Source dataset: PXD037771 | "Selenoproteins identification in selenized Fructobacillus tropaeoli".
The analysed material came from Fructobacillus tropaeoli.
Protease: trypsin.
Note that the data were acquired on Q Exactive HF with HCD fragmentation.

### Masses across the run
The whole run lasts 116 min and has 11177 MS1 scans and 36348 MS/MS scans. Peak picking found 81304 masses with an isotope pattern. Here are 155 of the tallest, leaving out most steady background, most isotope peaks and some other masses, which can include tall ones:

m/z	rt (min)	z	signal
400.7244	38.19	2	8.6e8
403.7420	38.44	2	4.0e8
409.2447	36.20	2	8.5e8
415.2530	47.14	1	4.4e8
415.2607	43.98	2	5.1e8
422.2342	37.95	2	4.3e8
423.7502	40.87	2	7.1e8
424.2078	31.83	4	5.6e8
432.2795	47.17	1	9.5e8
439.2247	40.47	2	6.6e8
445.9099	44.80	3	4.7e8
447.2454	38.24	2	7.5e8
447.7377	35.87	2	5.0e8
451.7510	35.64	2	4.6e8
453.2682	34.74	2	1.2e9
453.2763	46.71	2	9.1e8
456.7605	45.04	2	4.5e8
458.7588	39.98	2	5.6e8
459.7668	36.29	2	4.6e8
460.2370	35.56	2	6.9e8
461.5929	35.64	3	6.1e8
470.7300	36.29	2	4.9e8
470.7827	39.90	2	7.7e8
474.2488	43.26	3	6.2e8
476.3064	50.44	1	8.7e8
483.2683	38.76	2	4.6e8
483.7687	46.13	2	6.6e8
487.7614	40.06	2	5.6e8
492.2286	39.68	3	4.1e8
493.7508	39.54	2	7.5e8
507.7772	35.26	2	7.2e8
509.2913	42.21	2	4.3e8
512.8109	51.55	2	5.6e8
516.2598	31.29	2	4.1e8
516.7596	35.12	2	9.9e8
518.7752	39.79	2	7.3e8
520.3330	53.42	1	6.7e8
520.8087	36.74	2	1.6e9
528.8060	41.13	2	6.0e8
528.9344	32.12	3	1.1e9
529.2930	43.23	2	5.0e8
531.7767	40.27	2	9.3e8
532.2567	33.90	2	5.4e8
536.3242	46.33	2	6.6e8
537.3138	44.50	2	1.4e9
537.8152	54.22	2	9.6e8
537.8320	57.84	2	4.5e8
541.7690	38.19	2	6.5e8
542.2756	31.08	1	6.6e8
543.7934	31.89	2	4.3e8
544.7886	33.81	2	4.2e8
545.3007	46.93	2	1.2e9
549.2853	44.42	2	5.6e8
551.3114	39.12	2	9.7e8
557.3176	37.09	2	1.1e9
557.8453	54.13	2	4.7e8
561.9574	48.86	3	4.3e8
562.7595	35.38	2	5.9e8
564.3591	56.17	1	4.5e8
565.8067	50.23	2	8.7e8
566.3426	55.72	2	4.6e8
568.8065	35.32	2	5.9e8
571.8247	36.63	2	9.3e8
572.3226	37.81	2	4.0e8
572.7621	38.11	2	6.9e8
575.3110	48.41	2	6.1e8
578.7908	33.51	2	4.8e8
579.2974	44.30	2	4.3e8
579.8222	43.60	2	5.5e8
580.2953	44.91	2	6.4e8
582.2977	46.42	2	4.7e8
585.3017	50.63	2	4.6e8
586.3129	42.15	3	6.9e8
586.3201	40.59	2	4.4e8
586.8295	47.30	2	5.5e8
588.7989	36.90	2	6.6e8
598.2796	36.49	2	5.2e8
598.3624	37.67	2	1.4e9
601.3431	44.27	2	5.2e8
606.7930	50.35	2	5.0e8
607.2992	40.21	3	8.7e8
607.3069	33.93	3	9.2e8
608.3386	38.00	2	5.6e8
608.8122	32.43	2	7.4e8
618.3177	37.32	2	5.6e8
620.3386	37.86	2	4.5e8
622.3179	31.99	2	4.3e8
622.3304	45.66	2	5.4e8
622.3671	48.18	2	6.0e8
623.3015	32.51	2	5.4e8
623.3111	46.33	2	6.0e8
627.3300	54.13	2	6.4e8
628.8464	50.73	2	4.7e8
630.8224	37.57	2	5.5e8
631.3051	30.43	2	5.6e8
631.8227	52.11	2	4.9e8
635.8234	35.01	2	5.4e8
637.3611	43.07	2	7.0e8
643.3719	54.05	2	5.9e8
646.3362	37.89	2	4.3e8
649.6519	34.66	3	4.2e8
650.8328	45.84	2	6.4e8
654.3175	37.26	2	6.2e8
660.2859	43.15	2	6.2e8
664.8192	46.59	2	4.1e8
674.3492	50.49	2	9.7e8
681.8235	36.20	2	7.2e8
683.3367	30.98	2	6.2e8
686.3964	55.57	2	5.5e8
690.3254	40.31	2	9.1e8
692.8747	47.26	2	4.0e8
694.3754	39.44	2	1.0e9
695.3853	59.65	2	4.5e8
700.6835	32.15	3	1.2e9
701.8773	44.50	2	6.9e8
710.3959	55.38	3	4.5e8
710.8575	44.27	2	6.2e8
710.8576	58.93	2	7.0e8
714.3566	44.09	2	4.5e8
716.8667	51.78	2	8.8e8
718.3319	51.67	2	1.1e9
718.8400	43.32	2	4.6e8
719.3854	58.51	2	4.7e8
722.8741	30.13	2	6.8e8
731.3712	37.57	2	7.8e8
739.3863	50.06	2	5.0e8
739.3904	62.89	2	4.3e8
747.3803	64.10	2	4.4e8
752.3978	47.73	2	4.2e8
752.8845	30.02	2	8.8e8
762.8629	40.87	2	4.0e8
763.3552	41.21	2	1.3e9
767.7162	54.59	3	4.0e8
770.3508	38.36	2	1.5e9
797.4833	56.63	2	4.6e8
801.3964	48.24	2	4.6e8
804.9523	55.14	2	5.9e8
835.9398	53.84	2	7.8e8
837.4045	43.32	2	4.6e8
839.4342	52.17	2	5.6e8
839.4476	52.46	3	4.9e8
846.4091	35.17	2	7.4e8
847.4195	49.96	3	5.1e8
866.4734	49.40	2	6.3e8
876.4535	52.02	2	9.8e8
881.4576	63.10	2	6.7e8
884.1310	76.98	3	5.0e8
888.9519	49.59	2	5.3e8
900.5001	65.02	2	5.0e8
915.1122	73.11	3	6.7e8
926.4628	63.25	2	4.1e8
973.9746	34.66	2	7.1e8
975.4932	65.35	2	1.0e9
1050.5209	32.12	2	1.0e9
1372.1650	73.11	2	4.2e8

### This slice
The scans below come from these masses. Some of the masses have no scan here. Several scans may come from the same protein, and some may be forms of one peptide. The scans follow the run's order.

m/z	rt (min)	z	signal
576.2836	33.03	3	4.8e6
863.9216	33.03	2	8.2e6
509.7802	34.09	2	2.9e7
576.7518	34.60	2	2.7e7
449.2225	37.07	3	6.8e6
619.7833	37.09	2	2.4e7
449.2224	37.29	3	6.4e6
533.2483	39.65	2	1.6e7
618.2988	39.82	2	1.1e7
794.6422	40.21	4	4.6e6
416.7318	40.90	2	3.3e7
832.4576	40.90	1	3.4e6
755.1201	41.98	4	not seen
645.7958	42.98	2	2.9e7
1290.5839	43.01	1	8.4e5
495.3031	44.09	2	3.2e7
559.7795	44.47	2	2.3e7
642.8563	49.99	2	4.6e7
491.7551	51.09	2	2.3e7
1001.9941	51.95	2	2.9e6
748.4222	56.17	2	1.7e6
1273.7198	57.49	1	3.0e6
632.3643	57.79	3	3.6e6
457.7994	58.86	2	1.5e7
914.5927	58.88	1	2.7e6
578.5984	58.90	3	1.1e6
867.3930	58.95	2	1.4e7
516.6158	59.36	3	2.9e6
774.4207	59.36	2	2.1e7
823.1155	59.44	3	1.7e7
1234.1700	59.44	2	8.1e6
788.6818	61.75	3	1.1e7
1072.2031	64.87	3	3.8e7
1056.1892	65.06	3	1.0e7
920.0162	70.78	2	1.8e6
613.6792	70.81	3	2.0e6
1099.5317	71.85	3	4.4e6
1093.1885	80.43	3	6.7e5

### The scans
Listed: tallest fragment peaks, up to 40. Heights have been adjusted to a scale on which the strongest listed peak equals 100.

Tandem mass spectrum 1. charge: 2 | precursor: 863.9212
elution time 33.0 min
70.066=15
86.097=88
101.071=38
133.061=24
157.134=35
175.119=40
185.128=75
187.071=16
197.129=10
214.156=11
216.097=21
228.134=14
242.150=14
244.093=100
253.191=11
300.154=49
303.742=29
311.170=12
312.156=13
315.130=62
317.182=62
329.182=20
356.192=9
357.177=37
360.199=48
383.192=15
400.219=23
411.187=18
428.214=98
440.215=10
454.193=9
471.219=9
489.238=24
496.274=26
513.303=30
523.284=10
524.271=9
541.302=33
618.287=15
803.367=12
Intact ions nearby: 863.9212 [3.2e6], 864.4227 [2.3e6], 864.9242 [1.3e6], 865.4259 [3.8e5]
Identified fragments:
175.119 → y1 +R
360.199 → y3 +GQ
489.238 → y4 +E
618.287 → y5 +E
803.367 → y7 +GQ
185.128 → b2 +LA
300.154 → b3 +D
428.214 → b4 +Q
541.302 → b5 +L
411.187 → b4-NH3
523.284 → b5-H2O
524.271 → b5-NH3
157.134 → a2
400.219 → a4
513.303 → a5
187.071 → internal AD
214.156 → internal QL-CO
216.097 → internal NT
228.134 → internal LN
242.150 → internal QL
244.093 → internal DQ
311.170 → internal LNT-H2O
315.130 → internal ADQ
329.182 → internal LNT
356.192 → internal QLN
357.177 → internal DQL
471.219 → internal DQLN
70.066 → imm. P
86.097 → imm. L/I
101.071 → imm. Q
Match: LADQLNTPAGQEEGQR
Chance of being right: 0.99
Not ruled out: none
From: HD domain protein (FTRO_0080450, A0A3F3H2I5)

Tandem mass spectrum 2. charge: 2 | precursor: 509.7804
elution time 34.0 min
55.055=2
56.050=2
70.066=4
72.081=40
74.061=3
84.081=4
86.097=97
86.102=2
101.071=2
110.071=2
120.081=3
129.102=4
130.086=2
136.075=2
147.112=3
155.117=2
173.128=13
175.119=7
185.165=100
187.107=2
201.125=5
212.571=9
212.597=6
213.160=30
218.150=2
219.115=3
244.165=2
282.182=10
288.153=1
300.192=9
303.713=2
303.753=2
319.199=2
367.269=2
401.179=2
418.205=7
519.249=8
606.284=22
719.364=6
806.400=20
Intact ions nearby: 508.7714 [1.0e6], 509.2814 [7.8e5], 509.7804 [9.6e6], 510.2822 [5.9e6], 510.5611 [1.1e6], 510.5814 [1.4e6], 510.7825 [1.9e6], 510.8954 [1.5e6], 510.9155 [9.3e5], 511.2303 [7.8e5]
Identified fragments:
175.119 → y1 +R
418.205 → y4 +GGE
519.249 → y5 +T
606.284 → y6 +S
719.364 → y7 +L
806.400 → y8 +S
213.160 → b2 +LV
300.192 → b3 +S
401.179 → y4-NH3
282.182 → b3-H2O
185.165 → a2
173.128 → internal SL-CO
187.107 → internal VS
201.125 → internal SL
288.153 → internal SLS
72.081 → imm. V
74.061 → imm. T
86.097 → imm. L/I
Match: LVSLSTGGER
Chance of being right: 0.99
Not ruled out: none
From: Lipid II isoglutaminyl synthase (glutamine-hydrolyzing) subunit MurT (murT, A0A3F3GZA8)

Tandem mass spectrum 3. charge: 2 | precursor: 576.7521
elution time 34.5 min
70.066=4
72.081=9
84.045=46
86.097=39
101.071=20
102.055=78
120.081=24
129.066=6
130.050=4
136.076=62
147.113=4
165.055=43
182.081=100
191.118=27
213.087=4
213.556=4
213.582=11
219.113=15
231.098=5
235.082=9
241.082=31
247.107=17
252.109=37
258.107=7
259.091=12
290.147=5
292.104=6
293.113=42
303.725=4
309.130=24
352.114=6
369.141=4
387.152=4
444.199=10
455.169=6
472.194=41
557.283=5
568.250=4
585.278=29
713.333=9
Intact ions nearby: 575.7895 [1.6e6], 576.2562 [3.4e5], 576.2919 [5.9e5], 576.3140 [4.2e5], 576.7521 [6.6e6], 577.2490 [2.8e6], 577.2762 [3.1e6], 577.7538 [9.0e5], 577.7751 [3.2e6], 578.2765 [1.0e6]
Identified fragments:
182.081 → y1 +Y
252.109 → b2 +NH
309.130 → b3 +G
472.194 → b4 +Y
585.278 → b5 +I
713.333 → b6 +Q
293.113 → y2-H2O
235.082 → b2-NH3
292.104 → b3-NH3
455.169 → b4-NH3
568.250 → b5-NH3
444.199 → a4
557.283 → a5
231.098 → internal EE-CO
241.082 → internal EE-H2O
258.107 → internal QE
259.091 → internal EE
369.141 → internal QEE-H2O
387.152 → internal QEE
84.045 → imm. E-H2O
86.097 → imm. L/I
101.071 → imm. Q
102.055 → imm. E
136.076 → imm. Y
Match: NHGYIQEEY
Chance of being right: 0.99
Not ruled out: none
From: Lipid II isoglutaminyl synthase (glutamine-hydrolyzing) subunit MurT (murT, A0A3F3GZA8)

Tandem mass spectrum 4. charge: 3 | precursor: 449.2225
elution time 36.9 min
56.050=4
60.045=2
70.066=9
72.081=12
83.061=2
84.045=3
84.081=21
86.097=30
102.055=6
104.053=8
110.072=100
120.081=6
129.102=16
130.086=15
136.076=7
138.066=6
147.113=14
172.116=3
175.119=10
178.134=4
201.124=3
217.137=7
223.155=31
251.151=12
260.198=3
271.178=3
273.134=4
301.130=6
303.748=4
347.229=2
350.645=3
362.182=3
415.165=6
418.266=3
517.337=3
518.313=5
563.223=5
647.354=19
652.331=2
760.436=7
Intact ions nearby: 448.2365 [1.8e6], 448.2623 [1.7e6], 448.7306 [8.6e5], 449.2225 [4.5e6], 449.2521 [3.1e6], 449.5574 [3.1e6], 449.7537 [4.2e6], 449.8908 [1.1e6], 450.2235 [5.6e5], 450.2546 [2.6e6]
Identified fragments:
147.113 → y1 +K
260.198 → y2 +L
347.229 → y3 +S
418.266 → y4 +A
517.337 → y5 +V
301.130 → b2 +HY
563.223 → b4 +FD
350.645 → b5 2+ +H
415.165 → b6 2+ +E
129.102 → y1-H2O
130.086 → y1-NH3
201.124 → y4-NH3 2+
273.134 → a2
60.045 → imm. S
72.081 → imm. V
84.045 → imm. E-H2O
84.081 → imm. K-NH3
86.097 → imm. L/I
102.055 → imm. E
110.072 → imm. H
120.081 → imm. F
136.076 → imm. Y
Match: HYFDHEVASLK
Chance of being right: 0.99
Not ruled out: none
From: Fructosamine-3-kinase (FN3K) (R53137_KAKDMLNK_00269, A0ABM9MP75)

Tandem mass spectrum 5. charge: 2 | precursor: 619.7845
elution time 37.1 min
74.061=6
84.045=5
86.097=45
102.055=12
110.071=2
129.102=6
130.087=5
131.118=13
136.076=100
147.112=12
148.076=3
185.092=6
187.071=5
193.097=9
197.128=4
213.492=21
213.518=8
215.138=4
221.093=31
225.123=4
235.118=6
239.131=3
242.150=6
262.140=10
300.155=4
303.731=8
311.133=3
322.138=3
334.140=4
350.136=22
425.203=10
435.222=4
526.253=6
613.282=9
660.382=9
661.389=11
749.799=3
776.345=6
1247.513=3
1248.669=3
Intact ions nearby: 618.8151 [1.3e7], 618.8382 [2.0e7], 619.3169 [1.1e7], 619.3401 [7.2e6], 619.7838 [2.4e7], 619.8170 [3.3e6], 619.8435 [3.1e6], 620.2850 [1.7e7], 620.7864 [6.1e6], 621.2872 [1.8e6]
Identified fragments:
147.112 → y1 +K
262.140 → y2 +D
425.203 → y3 +Y
526.253 → y4 +T
613.282 → y5 +S
776.345 → y6 +Y
221.093 → b2 +YG
350.136 → b3 +E
129.102 → y1-H2O
130.087 → y1-NH3
193.097 → a2
322.138 → a3
187.071 → internal GE
300.155 → internal GEI
74.061 → imm. T
84.045 → imm. E-H2O
86.097 → imm. L/I
102.055 → imm. E
136.076 → imm. Y
Match: YGEIYSTYDK
Chance of being right: 0.99
Not ruled out: none
From: Lipid II isoglutaminyl synthase (glutamine-hydrolyzing) subunit MurT (murT, A0A3F3GZA8)

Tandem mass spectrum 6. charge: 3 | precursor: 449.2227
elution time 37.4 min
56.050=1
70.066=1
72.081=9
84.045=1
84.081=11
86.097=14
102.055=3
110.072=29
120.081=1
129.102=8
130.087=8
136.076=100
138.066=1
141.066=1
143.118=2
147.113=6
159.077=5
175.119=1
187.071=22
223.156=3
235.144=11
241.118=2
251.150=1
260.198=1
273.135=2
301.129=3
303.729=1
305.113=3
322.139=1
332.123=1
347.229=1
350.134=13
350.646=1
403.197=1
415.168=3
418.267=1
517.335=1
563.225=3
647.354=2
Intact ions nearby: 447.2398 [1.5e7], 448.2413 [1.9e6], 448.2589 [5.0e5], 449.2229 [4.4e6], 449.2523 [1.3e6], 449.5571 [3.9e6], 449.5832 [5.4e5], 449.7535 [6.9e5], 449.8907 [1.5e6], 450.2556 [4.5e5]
The same precursor as scan 4 and at about the same time. The peaks in common include scan 4's b4, b5 2+, b6 2+, y1, y2, y3, y4 and y5.
Identified fragments:
147.113 → y1 +K
260.198 → y2 +L
347.229 → y3 +S
418.267 → y4 +A
517.335 → y5 +V
301.129 → b2 +HY
563.225 → b4 +FD
350.646 → b5 2+ +H
415.168 → b6 2+ +E
129.102 → y1-H2O
130.087 → y1-NH3
273.135 → a2
141.066 → internal AS-H2O
159.077 → internal AS
72.081 → imm. V
84.045 → imm. E-H2O
84.081 → imm. K-NH3
86.097 → imm. L/I
102.055 → imm. E
110.072 → imm. H
120.081 → imm. F
136.076 → imm. Y
Match: HYFDHEVASLK
Chance of being right: 0.99
Not ruled out: none
From: Fructosamine-3-kinase (FN3K) (R53137_KAKDMLNK_00269, A0ABM9MP75)

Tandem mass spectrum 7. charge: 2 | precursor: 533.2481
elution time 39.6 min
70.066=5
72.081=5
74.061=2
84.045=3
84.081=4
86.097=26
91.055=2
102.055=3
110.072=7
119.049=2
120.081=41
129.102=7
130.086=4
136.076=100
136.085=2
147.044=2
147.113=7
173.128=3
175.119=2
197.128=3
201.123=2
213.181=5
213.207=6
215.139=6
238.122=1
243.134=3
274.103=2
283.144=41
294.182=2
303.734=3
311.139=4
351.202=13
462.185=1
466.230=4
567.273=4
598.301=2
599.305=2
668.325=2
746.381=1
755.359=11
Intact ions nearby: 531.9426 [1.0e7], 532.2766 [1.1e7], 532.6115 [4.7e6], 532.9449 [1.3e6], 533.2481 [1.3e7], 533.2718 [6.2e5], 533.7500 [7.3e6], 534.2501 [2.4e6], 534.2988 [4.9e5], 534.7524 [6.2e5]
Identified fragments:
147.113 → y1 +K
294.182 → y2 +F
351.202 → y3 +G
466.230 → y4 +D
567.273 → y5 +T
668.325 → y6 +T
755.359 → y7 +S
311.139 → b2 +YF
129.102 → y1-H2O
130.086 → y1-NH3
283.144 → a2
274.103 → internal TDG
74.061 → imm. T
84.081 → imm. K-NH3
120.081 → imm. F
136.076 → imm. Y
Match: YFSTTDGFK
Chance of being right: 0.99
Not ruled out: none
From: Lipid II isoglutaminyl synthase (glutamine-hydrolyzing) subunit MurT (murT, A0A3F3GZA8)

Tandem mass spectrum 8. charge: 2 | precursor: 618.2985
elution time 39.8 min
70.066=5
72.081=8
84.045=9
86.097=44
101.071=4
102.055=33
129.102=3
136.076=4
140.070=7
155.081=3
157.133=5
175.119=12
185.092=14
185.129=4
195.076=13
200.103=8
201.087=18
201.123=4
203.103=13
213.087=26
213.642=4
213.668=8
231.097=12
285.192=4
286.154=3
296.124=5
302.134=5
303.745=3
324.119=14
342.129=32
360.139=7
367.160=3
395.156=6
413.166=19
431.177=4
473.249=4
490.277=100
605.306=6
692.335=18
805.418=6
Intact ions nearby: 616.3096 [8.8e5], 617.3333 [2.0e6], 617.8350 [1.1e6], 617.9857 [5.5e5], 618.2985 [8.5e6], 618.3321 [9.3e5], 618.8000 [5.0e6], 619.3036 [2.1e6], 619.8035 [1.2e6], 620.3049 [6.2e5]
Identified fragments:
175.119 → y1 +R
490.277 → y4 +PAF
605.306 → y5 +D
692.335 → y6 +S
805.418 → y7 +L
231.097 → b2 +ET
360.139 → b3 +E
431.177 → b4 +A
473.249 → y4-NH3
213.087 → b2-H2O
342.129 → b3-H2O
413.166 → b4-H2O
102.055 → a1
203.103 → a2
157.133 → internal AL-CO
185.129 → internal AL
201.087 → internal EA
201.123 → internal LS
302.134 → internal TEA
70.066 → imm. P
84.045 → imm. E-H2O
86.097 → imm. L/I
Match: ETEALSDPAFR
Chance of being right: 0.99
Not ruled out: none
From: HD domain protein (FTRO_0080450, A0A3F3H2I5)

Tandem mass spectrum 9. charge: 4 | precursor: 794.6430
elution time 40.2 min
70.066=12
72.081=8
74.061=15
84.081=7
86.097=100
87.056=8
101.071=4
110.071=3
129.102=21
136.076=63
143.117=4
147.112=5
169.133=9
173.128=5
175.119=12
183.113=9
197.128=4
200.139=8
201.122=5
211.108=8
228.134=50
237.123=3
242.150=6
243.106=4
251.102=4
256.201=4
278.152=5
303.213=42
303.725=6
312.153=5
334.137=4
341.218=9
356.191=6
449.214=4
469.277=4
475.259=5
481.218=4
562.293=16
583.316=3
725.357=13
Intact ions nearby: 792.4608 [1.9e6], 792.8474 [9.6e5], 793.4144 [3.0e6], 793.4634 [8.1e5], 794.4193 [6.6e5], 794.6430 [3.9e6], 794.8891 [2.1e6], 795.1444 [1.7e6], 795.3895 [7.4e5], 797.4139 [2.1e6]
Identified fragments:
175.119 → y1 +R
303.213 → y2 +K
475.259 → y4 +GD
562.293 → y5 +S
725.357 → y6 +Y
228.134 → b2 +LN
341.218 → b3 +L
469.277 → b4 +Q
583.316 → b5 +N
211.108 → b2-NH3
200.139 → a2
169.133 → internal PV-CO
173.128 → internal SL-CO
183.113 → internal SL-H2O
197.128 → internal PV
201.122 → internal SL
242.150 → internal LQ
243.106 → internal QN
251.102 → internal YS
312.153 → internal PVN(deam)
356.191 → internal NLQ
449.214 → internal PHDV
70.066 → imm. P
72.081 → imm. V
74.061 → imm. T
84.081 → imm. K-NH3
86.097 → imm. L/I
87.056 → imm. N
101.071 → imm. Q
110.071 → imm. H
136.076 → imm. Y
Match: LNLQNPHDVKPVN(deam)GGDTNATYSLYSGDKR picked at isotope +1
Chance of being right: 0.70
Not ruled out: LNLQNPHDVKPVNGGDTN(deam)ATYSLYSGDKR picked at isotope +1 (confidence 0.15)
From: Fructosamine-3-kinase (FN3K) (R53137_KAKDMLNK_00269, A0ABM9MP75)

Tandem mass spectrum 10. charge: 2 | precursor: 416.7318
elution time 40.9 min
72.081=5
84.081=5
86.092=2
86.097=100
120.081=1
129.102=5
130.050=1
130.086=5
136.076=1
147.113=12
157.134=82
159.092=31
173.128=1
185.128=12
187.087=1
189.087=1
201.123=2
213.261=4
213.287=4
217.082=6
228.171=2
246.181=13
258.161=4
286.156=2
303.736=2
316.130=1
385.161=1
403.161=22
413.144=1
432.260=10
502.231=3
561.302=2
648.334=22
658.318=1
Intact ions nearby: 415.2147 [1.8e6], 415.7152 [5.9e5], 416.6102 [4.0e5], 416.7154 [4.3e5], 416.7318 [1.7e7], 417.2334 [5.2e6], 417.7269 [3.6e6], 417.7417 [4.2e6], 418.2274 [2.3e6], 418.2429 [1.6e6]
Identified fragments:
147.113 → y1 +K
246.181 → y2 +V
432.260 → y3 +W
561.302 → y4 +E
648.334 → y5 +S
185.128 → b2 +AL
129.102 → y1-H2O
130.086 → y1-NH3
228.171 → y2-H2O
157.134 → a2
173.128 → internal LS-CO
189.087 → internal SE-CO
201.123 → internal LS
217.082 → internal SE
258.161 → internal WV-CO
286.156 → internal WV
316.130 → internal EW
403.161 → internal SEW
502.231 → internal SEWV
72.081 → imm. V
84.081 → imm. K-NH3
86.097 → imm. L/I
159.092 → imm. W
Match: ALSEWVK
Chance of being right: 0.99
Not ruled out: none
From: Fructosamine-3-kinase (FN3K) (R53137_KAKDMLNK_00269, A0ABM9MP75)

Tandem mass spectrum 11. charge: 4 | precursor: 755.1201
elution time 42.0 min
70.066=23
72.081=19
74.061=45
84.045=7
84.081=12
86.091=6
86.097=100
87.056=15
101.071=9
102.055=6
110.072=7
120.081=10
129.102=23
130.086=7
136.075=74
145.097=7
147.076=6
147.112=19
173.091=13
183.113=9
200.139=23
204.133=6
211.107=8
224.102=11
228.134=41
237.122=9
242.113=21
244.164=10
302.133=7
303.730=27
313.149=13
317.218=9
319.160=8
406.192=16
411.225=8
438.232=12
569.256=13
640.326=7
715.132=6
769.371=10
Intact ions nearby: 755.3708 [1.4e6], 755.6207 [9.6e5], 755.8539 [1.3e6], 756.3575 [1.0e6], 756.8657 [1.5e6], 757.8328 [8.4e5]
Identified fragments:
147.112 → y1 +K
74.061 → y1 2+
319.160 → y3 +GD
406.192 → y4 +S
569.256 → y5 +Y
769.371 → y7 +SL
228.134 → b2 +LN
129.102 → y1-H2O
130.086 → y1-NH3
302.133 → y3-NH3
211.107 → b2-NH3
200.139 → a2
145.097 → internal AT-CO
173.091 → internal AT
70.066 → imm. P
72.081 → imm. V
84.045 → imm. Q-NH3
84.081 → imm. K-NH3
86.097 → imm. L/I
87.056 → imm. N
101.071 → imm. Q
110.072 → imm. H
136.075 → imm. Y
Match: LNLQNPHDVKPVNGGDTNATYSLYSGDK
Chance of being right: 0.60
Not ruled out: none
From: Fructosamine-3-kinase (FN3K) (R53137_KAKDMLNK_00269, A0ABM9MP75), if the peptide is right

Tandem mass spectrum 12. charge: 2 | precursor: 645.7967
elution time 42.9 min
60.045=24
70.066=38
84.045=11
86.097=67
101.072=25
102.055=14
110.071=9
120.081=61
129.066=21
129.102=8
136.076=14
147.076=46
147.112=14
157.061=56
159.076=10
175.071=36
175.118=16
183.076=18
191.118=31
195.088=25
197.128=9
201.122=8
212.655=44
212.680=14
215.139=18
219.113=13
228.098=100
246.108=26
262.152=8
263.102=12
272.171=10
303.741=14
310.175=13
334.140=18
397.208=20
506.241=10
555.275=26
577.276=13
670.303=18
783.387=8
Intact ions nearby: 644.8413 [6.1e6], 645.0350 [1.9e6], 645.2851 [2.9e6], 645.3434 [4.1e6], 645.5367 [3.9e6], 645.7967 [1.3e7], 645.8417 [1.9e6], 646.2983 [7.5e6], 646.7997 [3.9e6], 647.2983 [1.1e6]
Identified fragments:
147.112 → y1 +K
310.175 → y2 +Y
397.208 → y3 +S
555.275 → y5 +GT
670.303 → y6 +D
783.387 → y7 +L
175.071 → b2 +SS
246.108 → b3 +A
129.102 → y1-H2O
157.061 → b2-H2O
228.098 → b3-H2O
60.045 → a1
147.076 → a2
159.076 → internal SA
191.118 → internal AF-CO
219.113 → internal AF
263.102 → internal FD
334.140 → internal AFD
86.097 → imm. L/I
120.081 → imm. F
136.076 → imm. Y
Match: SSAFDLDGTSYK
Chance of being right: 0.99
Not ruled out: none
From: Lipid II isoglutaminyl synthase (glutamine-hydrolyzing) subunit MurT (murT, A0A3F3GZA8)

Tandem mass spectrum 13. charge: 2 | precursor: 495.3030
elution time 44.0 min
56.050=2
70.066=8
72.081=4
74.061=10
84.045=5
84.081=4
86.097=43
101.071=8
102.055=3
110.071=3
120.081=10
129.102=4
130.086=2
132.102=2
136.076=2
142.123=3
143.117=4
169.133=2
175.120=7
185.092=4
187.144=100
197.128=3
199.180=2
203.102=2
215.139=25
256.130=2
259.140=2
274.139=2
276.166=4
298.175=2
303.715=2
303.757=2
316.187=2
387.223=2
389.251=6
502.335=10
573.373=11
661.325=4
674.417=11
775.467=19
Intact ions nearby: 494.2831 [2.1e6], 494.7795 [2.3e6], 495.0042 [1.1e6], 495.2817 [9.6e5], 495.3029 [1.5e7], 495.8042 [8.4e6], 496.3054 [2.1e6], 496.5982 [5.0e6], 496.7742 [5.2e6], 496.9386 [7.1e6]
Identified fragments:
175.120 → y1 +R
276.166 → y2 +T
389.251 → y3 +I
502.335 → y4 +L
573.373 → y5 +A
674.417 → y6 +T
775.467 → y7 +T
215.139 → b2 +TL
316.187 → b3 +T
259.140 → y2-NH3
197.128 → b2-H2O
298.175 → b3-H2O
74.061 → a1
187.144 → a2
185.092 → internal TT-H2O
203.102 → internal TT
256.130 → internal TTA-H2O
274.139 → internal TTA
387.223 → internal LTTA
86.097 → imm. L/I
Match: TLTTALITR
Chance of being right: 0.99
Not ruled out: none
From: Lipid II isoglutaminyl synthase (glutamine-hydrolyzing) subunit MurT (murT, A0A3F3GZA8)

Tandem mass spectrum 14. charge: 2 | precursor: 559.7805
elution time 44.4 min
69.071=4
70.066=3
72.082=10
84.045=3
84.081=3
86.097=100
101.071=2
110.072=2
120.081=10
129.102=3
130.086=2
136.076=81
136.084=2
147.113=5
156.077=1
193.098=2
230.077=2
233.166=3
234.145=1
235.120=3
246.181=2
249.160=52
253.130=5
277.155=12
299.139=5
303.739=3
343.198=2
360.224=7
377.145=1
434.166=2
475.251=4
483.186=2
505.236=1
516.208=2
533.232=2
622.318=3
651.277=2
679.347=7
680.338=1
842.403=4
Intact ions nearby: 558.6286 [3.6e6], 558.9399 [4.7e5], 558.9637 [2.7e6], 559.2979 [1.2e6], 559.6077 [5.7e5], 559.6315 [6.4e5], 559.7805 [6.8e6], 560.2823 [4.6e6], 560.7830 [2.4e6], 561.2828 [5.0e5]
Identified fragments:
147.113 → y1 +K
246.181 → y2 +V
360.224 → y3 +N
475.251 → y4 +D
622.318 → y5 +F
679.347 → y6 +G
842.403 → y7 +Y
277.155 → b2 +IY
129.102 → y1-H2O
130.086 → y1-NH3
343.198 → y3-NH3
249.160 → a2
230.077 → internal DN
377.145 → internal FDN
434.166 → internal GFDN
483.186 → internal YGFD
72.082 → imm. V
84.081 → imm. K-NH3
86.097 → imm. L/I
120.081 → imm. F
136.076 → imm. Y
Match: IYYGFDNVK
Chance of being right: 0.99
Not ruled out: none
From: Lipid II isoglutaminyl synthase (glutamine-hydrolyzing) subunit MurT (murT, A0A3F3GZA8)

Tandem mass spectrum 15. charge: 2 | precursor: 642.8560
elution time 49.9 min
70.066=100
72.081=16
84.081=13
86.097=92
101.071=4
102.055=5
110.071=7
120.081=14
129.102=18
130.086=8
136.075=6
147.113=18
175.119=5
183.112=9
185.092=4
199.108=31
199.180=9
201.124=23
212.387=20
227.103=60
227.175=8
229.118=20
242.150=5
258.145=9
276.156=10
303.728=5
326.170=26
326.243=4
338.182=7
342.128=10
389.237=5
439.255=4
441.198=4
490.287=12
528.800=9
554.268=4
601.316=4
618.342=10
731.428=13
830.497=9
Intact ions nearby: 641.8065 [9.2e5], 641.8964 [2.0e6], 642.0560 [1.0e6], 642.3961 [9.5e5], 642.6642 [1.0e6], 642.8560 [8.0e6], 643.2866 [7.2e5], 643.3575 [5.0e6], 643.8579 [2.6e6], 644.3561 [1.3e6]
Identified fragments:
147.113 → y1 +K
276.156 → y2 +E
389.237 → y3 +I
490.287 → y4 +T
618.342 → y5 +Q
731.428 → y6 +L
830.497 → y7 +V
528.800 → y9 2+ +PE
229.118 → b2 +ID
326.170 → b3 +P
129.102 → y1-H2O
130.086 → y1-NH3
258.145 → y2-H2O
601.316 → y5-NH3
201.124 → a2
199.108 → internal PE-CO
227.103 → internal PE
242.150 → internal LQ
342.128 → internal DPE
439.255 → internal PEVL
441.198 → internal DPEV
70.066 → imm. P
72.081 → imm. V
84.081 → imm. K-NH3
86.097 → imm. L/I
101.071 → imm. Q
102.055 → imm. E
Match: IDPEVLQTIEK
Chance of being right: 0.99
Not ruled out: none
From: Lipid II isoglutaminyl synthase (glutamine-hydrolyzing) subunit MurT (murT, A0A3F3GZA8)

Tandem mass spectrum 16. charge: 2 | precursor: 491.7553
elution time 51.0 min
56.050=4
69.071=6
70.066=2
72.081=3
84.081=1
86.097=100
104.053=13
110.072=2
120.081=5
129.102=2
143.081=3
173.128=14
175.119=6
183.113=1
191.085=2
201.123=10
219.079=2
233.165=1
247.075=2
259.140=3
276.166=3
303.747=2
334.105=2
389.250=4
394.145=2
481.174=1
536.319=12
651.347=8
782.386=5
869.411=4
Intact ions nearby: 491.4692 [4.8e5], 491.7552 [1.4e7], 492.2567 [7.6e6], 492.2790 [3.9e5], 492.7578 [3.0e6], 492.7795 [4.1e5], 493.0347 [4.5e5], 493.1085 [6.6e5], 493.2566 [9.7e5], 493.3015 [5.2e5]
Identified fragments:
175.119 → y1 +R
276.166 → y2 +T
389.250 → y3 +I
536.319 → y4 +F
651.347 → y5 +D
782.386 → y6 +M
869.411 → y7 +S
201.123 → b2 +IS
259.140 → y2-NH3
183.113 → b2-H2O
173.128 → a2
191.085 → internal SM-CO
219.079 → internal SM
247.075 → internal MD
334.105 → internal SMD
394.145 → internal MDF
481.174 → internal SMDF
86.097 → imm. L/I
104.053 → imm. M
120.081 → imm. F
Match: ISMDFITR
Chance of being right: 0.99
Not ruled out: none
From: Fructosamine-3-kinase (FN3K) (R53137_KAKDMLNK_00269, A0ABM9MP75)

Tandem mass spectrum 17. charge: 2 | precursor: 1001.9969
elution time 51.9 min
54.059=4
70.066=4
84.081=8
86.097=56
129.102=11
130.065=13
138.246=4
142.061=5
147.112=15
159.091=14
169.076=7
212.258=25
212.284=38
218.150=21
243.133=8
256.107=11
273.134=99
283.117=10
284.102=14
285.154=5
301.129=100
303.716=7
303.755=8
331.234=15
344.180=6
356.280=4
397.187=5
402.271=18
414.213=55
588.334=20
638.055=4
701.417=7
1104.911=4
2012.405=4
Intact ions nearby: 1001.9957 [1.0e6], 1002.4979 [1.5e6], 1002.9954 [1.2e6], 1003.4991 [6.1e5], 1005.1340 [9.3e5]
Identified fragments:
147.112 → y1 +K
218.150 → y2 +A
331.234 → y3 +L
402.271 → y4 +A
588.334 → y6 +GE
701.417 → y7 +L
301.129 → b2 +NW
414.213 → b3 +I
129.102 → y1-H2O
283.117 → b2-H2O
284.102 → b2-NH3
397.187 → b3-NH3
273.134 → a2
243.133 → internal IE
344.180 → internal IET
84.081 → imm. K-NH3
86.097 → imm. L/I
159.091 → imm. W
Match: NWIETGSNNQSALGEALAK
Chance of being right: 0.90
Not ruled out: none
From: Fructosamine-3-kinase (FN3K) (R53137_KAKDMLNK_00269, A0ABM9MP75)

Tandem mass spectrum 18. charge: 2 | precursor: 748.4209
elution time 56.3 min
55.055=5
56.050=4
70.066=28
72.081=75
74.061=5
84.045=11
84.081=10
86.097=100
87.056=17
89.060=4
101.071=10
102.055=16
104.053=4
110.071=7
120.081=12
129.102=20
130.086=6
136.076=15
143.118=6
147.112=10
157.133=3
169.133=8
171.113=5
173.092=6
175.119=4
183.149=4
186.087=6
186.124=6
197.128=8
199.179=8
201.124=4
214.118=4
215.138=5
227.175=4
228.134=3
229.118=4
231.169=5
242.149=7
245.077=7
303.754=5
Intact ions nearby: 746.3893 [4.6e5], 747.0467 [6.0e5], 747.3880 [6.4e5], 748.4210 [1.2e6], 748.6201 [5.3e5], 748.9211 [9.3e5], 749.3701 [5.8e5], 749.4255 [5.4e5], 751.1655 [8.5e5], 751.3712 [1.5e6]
Identified fragments: no ion series assigned
Match: no peptide assigned

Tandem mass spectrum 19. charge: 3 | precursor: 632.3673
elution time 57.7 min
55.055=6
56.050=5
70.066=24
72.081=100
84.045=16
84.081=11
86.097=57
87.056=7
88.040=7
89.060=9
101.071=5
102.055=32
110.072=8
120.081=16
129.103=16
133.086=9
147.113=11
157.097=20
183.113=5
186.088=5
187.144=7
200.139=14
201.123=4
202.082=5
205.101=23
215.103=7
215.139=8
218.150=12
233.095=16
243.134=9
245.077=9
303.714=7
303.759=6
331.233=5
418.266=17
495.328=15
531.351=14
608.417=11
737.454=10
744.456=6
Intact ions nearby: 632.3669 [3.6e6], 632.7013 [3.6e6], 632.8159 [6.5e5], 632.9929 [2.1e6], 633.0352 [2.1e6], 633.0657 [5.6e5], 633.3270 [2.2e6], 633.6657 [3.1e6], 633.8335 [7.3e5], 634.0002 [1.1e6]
Identified fragments:
147.113 → y1 +K
218.150 → y2 +A
331.233 → y3 +L
418.266 → y4 +S
531.351 → y5 +L
744.456 → y7 +NV
495.328 → b5
608.417 → b6 +L
737.454 → b7 +E
129.103 → y1-H2O
200.139 → y2-H2O
201.123 → y2-NH3
186.088 → internal AN
215.103 → internal VD
215.139 → internal LE-CO
243.134 → internal LE
245.077 → internal DE
70.066 → imm. P
72.081 → imm. V
84.045 → imm. E-H2O
84.081 → imm. K-NH3
86.097 → imm. L/I
87.056 → imm. N
88.040 → imm. D
102.055 → imm. E
Match: KPVAVLEVDEANVLSLAK
Chance of being right: 0.99
Not ruled out: none
From: Lipid II isoglutaminyl synthase (glutamine-hydrolyzing) subunit MurT (murT, A0A3F3GZA8)

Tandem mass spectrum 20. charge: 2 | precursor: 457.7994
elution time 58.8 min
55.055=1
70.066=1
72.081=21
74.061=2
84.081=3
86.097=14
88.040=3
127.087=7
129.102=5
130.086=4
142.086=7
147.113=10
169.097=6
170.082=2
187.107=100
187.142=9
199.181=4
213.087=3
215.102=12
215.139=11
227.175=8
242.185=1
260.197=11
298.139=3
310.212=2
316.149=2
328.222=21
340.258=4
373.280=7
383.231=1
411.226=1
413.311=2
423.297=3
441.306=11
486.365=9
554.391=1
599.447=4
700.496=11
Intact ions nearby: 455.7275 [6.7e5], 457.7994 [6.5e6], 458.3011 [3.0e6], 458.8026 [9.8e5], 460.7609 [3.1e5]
Identified fragments:
147.113 → y1 +K
260.197 → y2 +I
373.280 → y3 +L
486.365 → y4 +L
599.447 → y5 +I
700.496 → y6 +T
215.102 → b2 +DV
316.149 → b3 +T
129.102 → y1-H2O
130.086 → y1-NH3
242.185 → y2-H2O
298.139 → b3-H2O
411.226 → b4-H2O
88.040 → a1
187.107 → a2
187.142 → internal TI-CO
199.181 → internal IL-CO
215.139 → internal TI
227.175 → internal IL
310.212 → internal TIL-H2O
328.222 → internal TIL
340.258 → internal ILL
441.306 → internal TILL
72.081 → imm. V
74.061 → imm. T
84.081 → imm. K-NH3
86.097 → imm. L/I
Match: DVTILLIK
Chance of being right: 0.99
Not ruled out: none
From: Lipid II isoglutaminyl synthase (glutamine-hydrolyzing) subunit MurT (murT, A0A3F3GZA8)

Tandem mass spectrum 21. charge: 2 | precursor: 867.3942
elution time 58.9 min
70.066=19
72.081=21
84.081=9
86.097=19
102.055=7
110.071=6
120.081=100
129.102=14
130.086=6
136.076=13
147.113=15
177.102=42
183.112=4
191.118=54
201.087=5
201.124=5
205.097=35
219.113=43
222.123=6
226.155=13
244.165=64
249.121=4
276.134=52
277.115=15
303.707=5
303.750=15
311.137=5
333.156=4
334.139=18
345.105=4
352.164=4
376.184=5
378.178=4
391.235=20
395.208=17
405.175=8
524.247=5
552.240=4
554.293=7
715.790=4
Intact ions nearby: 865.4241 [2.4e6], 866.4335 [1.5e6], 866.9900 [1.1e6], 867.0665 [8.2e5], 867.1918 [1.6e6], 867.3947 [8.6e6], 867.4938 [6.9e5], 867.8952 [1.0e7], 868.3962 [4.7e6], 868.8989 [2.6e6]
Identified fragments:
147.113 → y1 +K
244.165 → y2 +P
391.235 → y3 +F
554.293 → y4 +Y
219.113 → b2 +AF
276.134 → b3 +G
552.240 → b5 +FE
129.102 → y1-H2O
130.086 → y1-NH3
226.155 → y2-H2O
191.118 → a2
524.247 → a5
177.102 → internal FG-CO
205.097 → internal FG
311.137 → internal YF
334.139 → internal GFE
345.105 → internal DND
352.164 → internal FGF
376.184 → internal FEV
70.066 → imm. P
72.081 → imm. V
84.081 → imm. K-NH3
102.055 → imm. E
120.081 → imm. F
136.076 → imm. Y
Match: AFGFEVNADNDYFPK
Chance of being right: 0.99
Not ruled out: none
From: Fructosamine-3-kinase (FN3K) (R53137_KAKDMLNK_00269, A0ABM9MP75)

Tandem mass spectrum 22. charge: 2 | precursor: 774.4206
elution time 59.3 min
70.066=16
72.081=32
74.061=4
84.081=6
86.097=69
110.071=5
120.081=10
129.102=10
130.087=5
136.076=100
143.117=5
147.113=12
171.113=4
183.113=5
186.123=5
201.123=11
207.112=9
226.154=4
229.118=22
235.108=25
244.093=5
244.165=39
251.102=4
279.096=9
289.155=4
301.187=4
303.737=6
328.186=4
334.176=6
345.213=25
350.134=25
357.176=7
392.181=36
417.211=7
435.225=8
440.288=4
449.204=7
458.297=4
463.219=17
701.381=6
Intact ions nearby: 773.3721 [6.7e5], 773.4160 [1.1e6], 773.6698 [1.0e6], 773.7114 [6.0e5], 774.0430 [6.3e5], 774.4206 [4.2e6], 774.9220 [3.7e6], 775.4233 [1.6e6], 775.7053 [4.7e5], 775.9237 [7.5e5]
Identified fragments:
147.113 → y1 +K
244.165 → y2 +P
345.213 → y3 +T
458.297 → y4 +L
701.381 → y6 +NE
229.118 → b2 +LD
392.181 → b3 +Y
463.219 → b4 +A
129.102 → y1-H2O
130.087 → y1-NH3
226.154 → y2-H2O
328.186 → y3-NH3
440.288 → y4-H2O
201.123 → a2
435.225 → a4
143.117 → internal AV-CO
171.113 → internal AV
207.112 → internal YA-CO
235.108 → internal YA
244.093 → internal NE
251.102 → internal DY-CO
279.096 → internal DY
334.176 → internal YAV
350.134 → internal DYA
357.176 → internal LNE
449.204 → internal DYAV
70.066 → imm. P
72.081 → imm. V
74.061 → imm. T
84.081 → imm. K-NH3
86.097 → imm. L/I
136.076 → imm. Y
Match: LDYAVTALNELTPK
Chance of being right: 0.99
Not ruled out: none
From: Lipid II isoglutaminyl synthase (glutamine-hydrolyzing) subunit MurT (murT, A0A3F3GZA8)

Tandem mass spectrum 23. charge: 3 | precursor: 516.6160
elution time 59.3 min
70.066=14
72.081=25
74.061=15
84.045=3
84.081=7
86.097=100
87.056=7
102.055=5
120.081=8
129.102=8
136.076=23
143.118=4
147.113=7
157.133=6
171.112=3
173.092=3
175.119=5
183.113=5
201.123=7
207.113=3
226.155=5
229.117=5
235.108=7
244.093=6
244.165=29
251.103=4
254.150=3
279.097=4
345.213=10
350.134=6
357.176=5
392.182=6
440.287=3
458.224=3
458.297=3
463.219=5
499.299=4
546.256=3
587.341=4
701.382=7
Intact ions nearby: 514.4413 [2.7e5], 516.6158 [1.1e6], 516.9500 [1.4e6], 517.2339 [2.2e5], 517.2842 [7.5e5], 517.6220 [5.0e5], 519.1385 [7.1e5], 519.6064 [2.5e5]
Same neutral mass as scan 22, at another charge and at about the same time. Shared peaks include scan 22's b2, b3, b4, y1, y2, y3, y4 and y6.
Identified fragments:
147.113 → y1 +K
74.061 → y1 2+
244.165 → y2 +P
345.213 → y3 +T
458.297 → y4 +L
587.341 → y5 +E
701.382 → y6 +N
229.117 → b2 +LD
392.182 → b3 +Y
463.219 → b4 +A
129.102 → y1-H2O
226.155 → y2-H2O
440.287 → y4-H2O
201.123 → a2
143.118 → internal AV-CO
171.112 → internal AV
173.092 → internal TA
207.113 → internal YA-CO
235.108 → internal YA
244.093 → internal NE
251.103 → internal DY-CO
279.097 → internal DY
350.134 → internal DYA
357.176 → internal LNE
458.224 → internal NELT
70.066 → imm. P
72.081 → imm. V
84.045 → imm. E-H2O
84.081 → imm. K-NH3
86.097 → imm. L/I
87.056 → imm. N
102.055 → imm. E
136.076 → imm. Y
Match: LDYAVTALNELTPK
Chance of being right: 0.99
Not ruled out: none
From: Lipid II isoglutaminyl synthase (glutamine-hydrolyzing) subunit MurT (murT, A0A3F3GZA8)

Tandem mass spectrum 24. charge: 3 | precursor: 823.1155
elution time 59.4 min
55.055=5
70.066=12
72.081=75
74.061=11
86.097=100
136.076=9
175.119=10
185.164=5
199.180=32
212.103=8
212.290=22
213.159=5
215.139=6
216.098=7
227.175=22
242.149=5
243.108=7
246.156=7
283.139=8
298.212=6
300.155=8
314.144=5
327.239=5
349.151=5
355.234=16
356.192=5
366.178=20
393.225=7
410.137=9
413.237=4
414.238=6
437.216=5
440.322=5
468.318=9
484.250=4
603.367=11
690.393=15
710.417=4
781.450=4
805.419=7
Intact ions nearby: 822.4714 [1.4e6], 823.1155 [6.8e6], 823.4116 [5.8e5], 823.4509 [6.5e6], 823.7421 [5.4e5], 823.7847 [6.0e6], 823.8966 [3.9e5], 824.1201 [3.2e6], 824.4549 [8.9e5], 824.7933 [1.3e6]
Identified fragments:
175.119 → y1 +R
246.156 → y2 +A
393.225 → y3 +F
603.367 → y5 +PI
690.393 → y6 +S
805.419 → y7 +D
227.175 → b2 +II
298.212 → b3 +A
355.234 → b4 +G
468.318 → b5 +I
710.417 → b7 +NQ
781.450 → b8 +A
199.180 → a2
327.239 → a4
440.322 → a5
185.164 → internal VI-CO
212.103 → internal PN
213.159 → internal VI
215.139 → internal IT
216.098 → internal TN
242.149 → internal IAG
243.108 → internal NQ
283.139 → internal APN
314.144 → internal NQA
356.192 → internal INQ
70.066 → imm. P
72.081 → imm. V
74.061 → imm. T
86.097 → imm. L/I
Match: IIAGINQAPNATVITNADSPIFAR
Chance of being right: 0.99
Not ruled out: none
From: Lipid II isoglutaminyl synthase (glutamine-hydrolyzing) subunit MurT (murT, A0A3F3GZA8)

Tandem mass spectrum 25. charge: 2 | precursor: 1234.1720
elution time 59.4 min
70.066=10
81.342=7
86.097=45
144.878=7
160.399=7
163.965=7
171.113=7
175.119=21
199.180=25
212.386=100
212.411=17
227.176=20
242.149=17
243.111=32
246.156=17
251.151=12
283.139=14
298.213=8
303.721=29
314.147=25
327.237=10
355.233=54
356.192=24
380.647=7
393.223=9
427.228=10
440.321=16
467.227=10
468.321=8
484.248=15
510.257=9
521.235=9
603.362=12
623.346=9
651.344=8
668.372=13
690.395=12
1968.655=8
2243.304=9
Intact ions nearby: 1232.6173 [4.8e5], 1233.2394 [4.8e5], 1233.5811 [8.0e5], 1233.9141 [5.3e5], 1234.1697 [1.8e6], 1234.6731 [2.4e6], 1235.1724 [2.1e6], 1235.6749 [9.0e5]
Same neutral mass as scan 24, at another charge and at about the same time. Recurring here: that scan's b3, b4, b5, y1, y2, y3, y5 and y6.
Identified fragments:
175.119 → y1 +R
246.156 → y2 +A
393.223 → y3 +F
603.362 → y5 +PI
690.395 → y6 +S
227.176 → b2 +II
298.213 → b3 +A
355.233 → b4 +G
468.321 → b5 +I
199.180 → a2
327.237 → a4
440.321 → a5
242.149 → internal IAG
283.139 → internal APN
314.147 → internal NQA
356.192 → internal INQ
427.228 → internal INQA
70.066 → imm. P
86.097 → imm. L/I
Match: IIAGINQAPNATVITNADSPIFAR
Chance of being right: 0.90
Not ruled out: none
From: Lipid II isoglutaminyl synthase (glutamine-hydrolyzing) subunit MurT (murT, A0A3F3GZA8)

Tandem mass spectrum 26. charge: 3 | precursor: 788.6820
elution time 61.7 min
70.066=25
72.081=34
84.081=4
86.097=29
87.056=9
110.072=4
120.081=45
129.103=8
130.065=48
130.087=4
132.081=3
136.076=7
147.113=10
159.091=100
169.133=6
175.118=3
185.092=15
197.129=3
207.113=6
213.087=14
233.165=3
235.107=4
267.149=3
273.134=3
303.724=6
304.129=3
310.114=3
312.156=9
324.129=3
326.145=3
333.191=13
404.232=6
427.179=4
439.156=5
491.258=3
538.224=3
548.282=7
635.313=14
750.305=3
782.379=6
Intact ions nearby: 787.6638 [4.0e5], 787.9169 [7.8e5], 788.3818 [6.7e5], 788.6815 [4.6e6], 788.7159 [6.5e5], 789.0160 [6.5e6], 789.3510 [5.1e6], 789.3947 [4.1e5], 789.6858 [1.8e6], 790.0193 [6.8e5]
Identified fragments:
147.113 → y1 +K
333.191 → y2 +W
404.232 → y3 +A
491.258 → y4 +S
548.282 → y5 +G
635.313 → y6 +S
782.379 → y7 +F
213.087 → b2 +DP
312.156 → b3 +V
427.179 → b4 +D
750.305 → b7 +GHE
538.224 → b10 2+ +PNN
129.103 → y1-H2O
130.087 → y1-NH3
185.092 → a2
169.133 → internal PV-CO
197.129 → internal PV
207.113 → internal SF-CO
235.107 → internal SF
310.114 → internal DGH
324.129 → internal GHE
326.145 → internal PNN
439.156 → internal DGHE
70.066 → imm. P
72.081 → imm. V
84.081 → imm. K-NH3
87.056 → imm. N
110.072 → imm. H
120.081 → imm. F
159.091 → imm. W
Match: DPVDGHEPNNWSSFFSGSAWK
Chance of being right: 0.99
Not ruled out: none
From: Alpha-glucosidase (FTRO_0010770, A0A3F3GY16)

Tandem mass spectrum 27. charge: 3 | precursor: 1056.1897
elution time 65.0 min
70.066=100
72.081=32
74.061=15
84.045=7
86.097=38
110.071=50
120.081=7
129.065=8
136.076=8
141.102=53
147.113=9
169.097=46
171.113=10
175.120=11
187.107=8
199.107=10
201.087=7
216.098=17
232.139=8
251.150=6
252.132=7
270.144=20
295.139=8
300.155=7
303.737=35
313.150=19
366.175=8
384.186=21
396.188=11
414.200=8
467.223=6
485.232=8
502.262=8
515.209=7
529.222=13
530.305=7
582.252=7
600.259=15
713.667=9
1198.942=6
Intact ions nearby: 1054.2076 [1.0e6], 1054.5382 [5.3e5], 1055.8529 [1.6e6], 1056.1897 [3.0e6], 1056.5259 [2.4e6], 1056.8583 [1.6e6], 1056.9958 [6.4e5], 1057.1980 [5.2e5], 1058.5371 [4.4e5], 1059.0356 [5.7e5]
Identified fragments:
175.120 → y1 +R
232.139 → y2 +G
530.305 → y5 +ANL
169.097 → b2 +AP
270.144 → b3 +T
384.186 → b4 +N
485.232 → b5 +T
600.259 → b6 +D
252.132 → b3-H2O
366.175 → b4-H2O
467.223 → b5-H2O
582.252 → b6-H2O
141.102 → a2
171.113 → internal GI
187.107 → internal SV
199.107 → internal PT
216.098 → internal TN
251.150 → internal LH
295.139 → internal PTN-H2O
313.150 → internal PTN
414.200 → internal PTNT
515.209 → internal PTDNS
529.222 → internal PTNTD
70.066 → imm. P
72.081 → imm. V
74.061 → imm. T
86.097 → imm. L/I
110.071 → imm. H
120.081 → imm. F
136.076 → imm. Y
Match: APTNTDGILSPTDNSVLHYDFITYANLGR picked at isotope +1
Chance of being right: 0.90
Not ruled out: none
From: Lipid II isoglutaminyl synthase (glutamine-hydrolyzing) subunit MurT (murT, A0A3F3GZA8)

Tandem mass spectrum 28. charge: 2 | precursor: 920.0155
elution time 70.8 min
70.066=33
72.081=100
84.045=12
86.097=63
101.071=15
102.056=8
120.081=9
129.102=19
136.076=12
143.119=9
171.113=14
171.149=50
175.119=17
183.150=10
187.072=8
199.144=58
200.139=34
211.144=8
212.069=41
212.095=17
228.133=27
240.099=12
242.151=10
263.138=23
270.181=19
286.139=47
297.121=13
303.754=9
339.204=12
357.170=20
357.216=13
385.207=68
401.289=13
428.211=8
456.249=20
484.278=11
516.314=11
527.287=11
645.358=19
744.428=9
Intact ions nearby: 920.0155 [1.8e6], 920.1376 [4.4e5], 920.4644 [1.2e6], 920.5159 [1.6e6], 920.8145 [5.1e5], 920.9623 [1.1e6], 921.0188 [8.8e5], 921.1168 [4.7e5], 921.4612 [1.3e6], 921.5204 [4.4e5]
Identified fragments:
175.119 → y1 +R
401.289 → y3 +LL
516.314 → y4 +D
645.358 → y5 +E
744.428 → y6 +V
199.144 → b2 +VV
270.181 → b3 +A
385.207 → b4 +D
484.278 → b5 +V
171.149 → a2
357.216 → a4
143.119 → internal VA-CO
171.113 → internal VA
187.072 → internal AD
242.151 → internal VAA
286.139 → internal VAD
428.211 → internal AQEV
72.081 → imm. V
84.045 → imm. E-H2O
86.097 → imm. L/I
101.071 → imm. Q
102.056 → imm. E
Match: VVADVAAQEVLVEDLLR
Chance of being right: 0.99
Not ruled out: none
From: HD domain protein (FTRO_0080450, A0A3F3H2I5)

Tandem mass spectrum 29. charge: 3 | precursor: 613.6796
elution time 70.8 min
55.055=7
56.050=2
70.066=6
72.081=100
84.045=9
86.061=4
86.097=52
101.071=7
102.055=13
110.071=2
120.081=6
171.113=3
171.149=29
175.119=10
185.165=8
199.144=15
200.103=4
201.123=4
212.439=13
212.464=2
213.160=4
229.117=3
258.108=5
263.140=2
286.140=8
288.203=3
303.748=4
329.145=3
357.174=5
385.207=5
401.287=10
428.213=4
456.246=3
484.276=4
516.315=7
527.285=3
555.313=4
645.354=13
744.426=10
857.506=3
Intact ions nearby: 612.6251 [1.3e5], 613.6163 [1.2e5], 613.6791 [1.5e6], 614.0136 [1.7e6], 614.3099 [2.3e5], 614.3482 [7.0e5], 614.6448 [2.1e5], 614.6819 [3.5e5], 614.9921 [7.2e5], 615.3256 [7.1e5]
Same neutral mass as scan 28, at another charge and at about the same time. Recurring here: scan 28's b2, b4, b5, y1, y3, y4, y5 and y6.
Identified fragments:
175.119 → y1 +R
288.203 → y2 +L
401.287 → y3 +L
516.315 → y4 +D
645.354 → y5 +E
744.426 → y6 +V
857.506 → y7 +L
199.144 → b2 +VV
385.207 → b4 +AD
484.276 → b5 +V
555.313 → b6 +A
171.149 → a2
171.113 → internal VA
185.165 → internal VL-CO
200.103 → internal AQ
201.123 → internal EV-CO
213.160 → internal VL
229.117 → internal EV
258.108 → internal QE
286.140 → internal VAD
329.145 → internal AQE
357.174 → internal QEV
428.213 → internal AQEV
72.081 → imm. V
84.045 → imm. E-H2O
86.097 → imm. L/I
101.071 → imm. Q
102.055 → imm. E
Match: VVADVAAQEVLVEDLLR
Chance of being right: 0.99
Not ruled out: none
From: HD domain protein (FTRO_0080450, A0A3F3H2I5)

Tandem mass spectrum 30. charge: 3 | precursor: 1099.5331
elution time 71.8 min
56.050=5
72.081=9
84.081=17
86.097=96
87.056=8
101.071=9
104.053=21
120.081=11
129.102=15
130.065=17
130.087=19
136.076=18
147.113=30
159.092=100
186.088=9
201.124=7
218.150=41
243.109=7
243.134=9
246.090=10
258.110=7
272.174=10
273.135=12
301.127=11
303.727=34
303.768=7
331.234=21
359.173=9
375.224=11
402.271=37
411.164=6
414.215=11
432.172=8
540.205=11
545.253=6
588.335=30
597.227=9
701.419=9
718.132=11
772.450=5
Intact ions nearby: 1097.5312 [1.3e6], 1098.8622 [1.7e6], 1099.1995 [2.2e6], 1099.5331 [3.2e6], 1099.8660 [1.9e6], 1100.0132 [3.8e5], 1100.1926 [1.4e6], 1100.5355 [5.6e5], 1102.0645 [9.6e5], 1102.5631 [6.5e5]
Identified fragments:
147.113 → y1 +K
218.150 → y2 +A
331.234 → y3 +L
402.271 → y4 +A
588.335 → y6 +GE
701.419 → y7 +L
772.450 → y8 +A
186.088 → b2 +QG
129.102 → y1-H2O
130.087 → y1-NH3
201.124 → y2-NH3
411.164 → b4-H2O
540.205 → b5-NH3
597.227 → b6-NH3
101.071 → a1
243.109 → internal NQ
243.134 → internal IE
246.090 → internal MN
258.110 → internal GEA
273.135 → internal NW-CO
301.127 → internal NW
359.173 → internal LMN
414.215 → internal NWI
432.172 → internal MNW
545.253 → internal LMNW
84.081 → imm. K-NH3
86.097 → imm. L/I
87.056 → imm. N
104.053 → imm. M
136.076 → imm. Y
159.092 → imm. W
Match: QGENQGSAYLLMNWIETGSNNQSALGEALAK picked at isotope +2
Chance of being right: 0.85
Not ruled out: none
From: Fructosamine-3-kinase (FN3K) (R53137_KAKDMLNK_00269, A0ABM9MP75)

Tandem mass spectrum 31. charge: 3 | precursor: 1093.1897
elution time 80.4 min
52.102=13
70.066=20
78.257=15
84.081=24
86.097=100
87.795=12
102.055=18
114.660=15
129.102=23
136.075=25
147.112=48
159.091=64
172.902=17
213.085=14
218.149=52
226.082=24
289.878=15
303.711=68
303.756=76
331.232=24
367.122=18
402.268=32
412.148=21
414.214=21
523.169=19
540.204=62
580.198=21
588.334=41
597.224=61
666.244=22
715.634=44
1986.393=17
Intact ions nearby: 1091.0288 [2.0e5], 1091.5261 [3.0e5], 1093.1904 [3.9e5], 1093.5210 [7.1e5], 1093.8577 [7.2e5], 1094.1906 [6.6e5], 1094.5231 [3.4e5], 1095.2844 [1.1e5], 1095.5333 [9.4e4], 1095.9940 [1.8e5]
Against scan 17, the neutral mass is about 1274.57 Da heavier. Recurring here: that scan's y1, y2, y3, y4 and y6.
Identified fragments:
147.112 → y1 +K
218.149 → y2 +A
331.232 → y3 +L
402.268 → y4 +A
588.334 → y6 +GE
412.148 → b4
540.204 → b5 +Q
597.224 → b6 +G
129.102 → y1-H2O
580.198 → b6-NH3
666.244 → b7-H2O
414.214 → internal NWI
84.081 → imm. K-NH3
86.097 → imm. L/I
102.055 → imm. E
136.075 → imm. Y
159.091 → imm. W
Match: (pyro)-QGENQGSAYLLMNWIETGSNNQSALGEALAK
Chance of being right: 0.90
Not ruled out: none
From: Fructosamine-3-kinase (FN3K) (R53137_KAKDMLNK_00269, A0ABM9MP75)

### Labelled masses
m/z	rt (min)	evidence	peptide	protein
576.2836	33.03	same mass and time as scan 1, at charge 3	LADQLNTPAGQEEGQR	HD domain protein (A0A3F3H2I5)
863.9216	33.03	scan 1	LADQLNTPAGQEEGQR	HD domain protein (A0A3F3H2I5)
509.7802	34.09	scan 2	LVSLSTGGER	murT
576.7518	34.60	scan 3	NHGYIQEEY	murT
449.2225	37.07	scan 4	HYFDHEVASLK	Fructosamine-3-kinase (FN3K) (A0ABM9MP75)
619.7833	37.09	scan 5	YGEIYSTYDK	murT
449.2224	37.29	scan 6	HYFDHEVASLK	Fructosamine-3-kinase (FN3K) (A0ABM9MP75)
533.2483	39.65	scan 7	YFSTTDGFK	murT
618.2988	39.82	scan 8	ETEALSDPAFR	HD domain protein (A0A3F3H2I5)
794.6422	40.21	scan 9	LNLQNPHDVKPVN(deam)GGDTNATYSLYSGDKR picked at isotope +1 (uncertain)	Fructosamine-3-kinase (FN3K) (A0ABM9MP75)
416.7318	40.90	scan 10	ALSEWVK	Fructosamine-3-kinase (FN3K) (A0ABM9MP75)
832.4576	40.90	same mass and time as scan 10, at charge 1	ALSEWVK	Fructosamine-3-kinase (FN3K) (A0ABM9MP75)
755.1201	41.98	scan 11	LNLQNPHDVKPVNGGDTNATYSLYSGDK (uncertain)	Fructosamine-3-kinase (FN3K) (A0ABM9MP75), if the peptide is right
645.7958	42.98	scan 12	SSAFDLDGTSYK	murT
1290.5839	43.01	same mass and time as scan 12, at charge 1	SSAFDLDGTSYK	murT
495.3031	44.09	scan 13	TLTTALITR	murT
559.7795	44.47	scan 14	IYYGFDNVK	murT
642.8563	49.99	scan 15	IDPEVLQTIEK	murT
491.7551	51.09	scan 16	ISMDFITR	Fructosamine-3-kinase (FN3K) (A0ABM9MP75)
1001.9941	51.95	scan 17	NWIETGSNNQSALGEALAK	Fructosamine-3-kinase (FN3K) (A0ABM9MP75)
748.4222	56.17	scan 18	no label	-
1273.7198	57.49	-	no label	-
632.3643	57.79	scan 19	KPVAVLEVDEANVLSLAK	murT
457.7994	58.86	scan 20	DVTILLIK	murT
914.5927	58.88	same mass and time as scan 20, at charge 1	DVTILLIK	murT
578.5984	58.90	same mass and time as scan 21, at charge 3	AFGFEVNADNDYFPK	Fructosamine-3-kinase (FN3K) (A0ABM9MP75)
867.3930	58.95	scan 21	AFGFEVNADNDYFPK	Fructosamine-3-kinase (FN3K) (A0ABM9MP75)
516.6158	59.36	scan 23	LDYAVTALNELTPK	murT
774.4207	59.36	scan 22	LDYAVTALNELTPK	murT
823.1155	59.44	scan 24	IIAGINQAPNATVITNADSPIFAR	murT
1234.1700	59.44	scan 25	IIAGINQAPNATVITNADSPIFAR	murT
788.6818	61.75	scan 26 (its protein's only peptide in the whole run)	DPVDGHEPNNWSSFFSGSAWK	Alpha-glucosidase (A0A3F3GY16) (rests on one peptide)
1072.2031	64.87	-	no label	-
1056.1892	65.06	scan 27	APTNTDGILSPTDNSVLHYDFITYANLGR picked at isotope +1	murT
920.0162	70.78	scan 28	VVADVAAQEVLVEDLLR	HD domain protein (A0A3F3H2I5)
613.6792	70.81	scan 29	VVADVAAQEVLVEDLLR	HD domain protein (A0A3F3H2I5)
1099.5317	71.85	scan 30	QGENQGSAYLLMNWIETGSNNQSALGEALAK picked at isotope +2	Fructosamine-3-kinase (FN3K) (A0ABM9MP75)
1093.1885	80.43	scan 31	(pyro)-QGENQGSAYLLMNWIETGSNNQSALGEALAK	Fructosamine-3-kinase (FN3K) (A0ABM9MP75)

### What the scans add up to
- Scans 1, 8, 28 and 29: 3 peptides of HD domain protein (FTRO_0080450, A0A3F3H2I5). These scans cover residues 68-84, 184-199 and 214-224 of its 226 residues.
- Scans 2, 3, 5, 7, 12, 13, 14, 15, 19, 20, 22, 23, 24, 25 and 27: 13 peptides of Lipid II isoglutaminyl synthase (glutamine-hydrolyzing) subunit MurT (murT, A0A3F3GZA8). These scans cover residues 38-48, 62-70, 109-126, 146-179, 187-195, 204-241, 245-270, 322-329, 380-389 and 444-452 of its 452 residues.
- Scans 4, 6, 9, 10, 16, 17, 21, 30 and 31: 7 peptides of Fructosamine-3-kinase (FN3K) (R53137_KAKDMLNK_00269, A0ABM9MP75). These scans cover residues 8-44, 56-73, 80-110 and 118-132 of its 285 residues. Scan 11 may belong here too.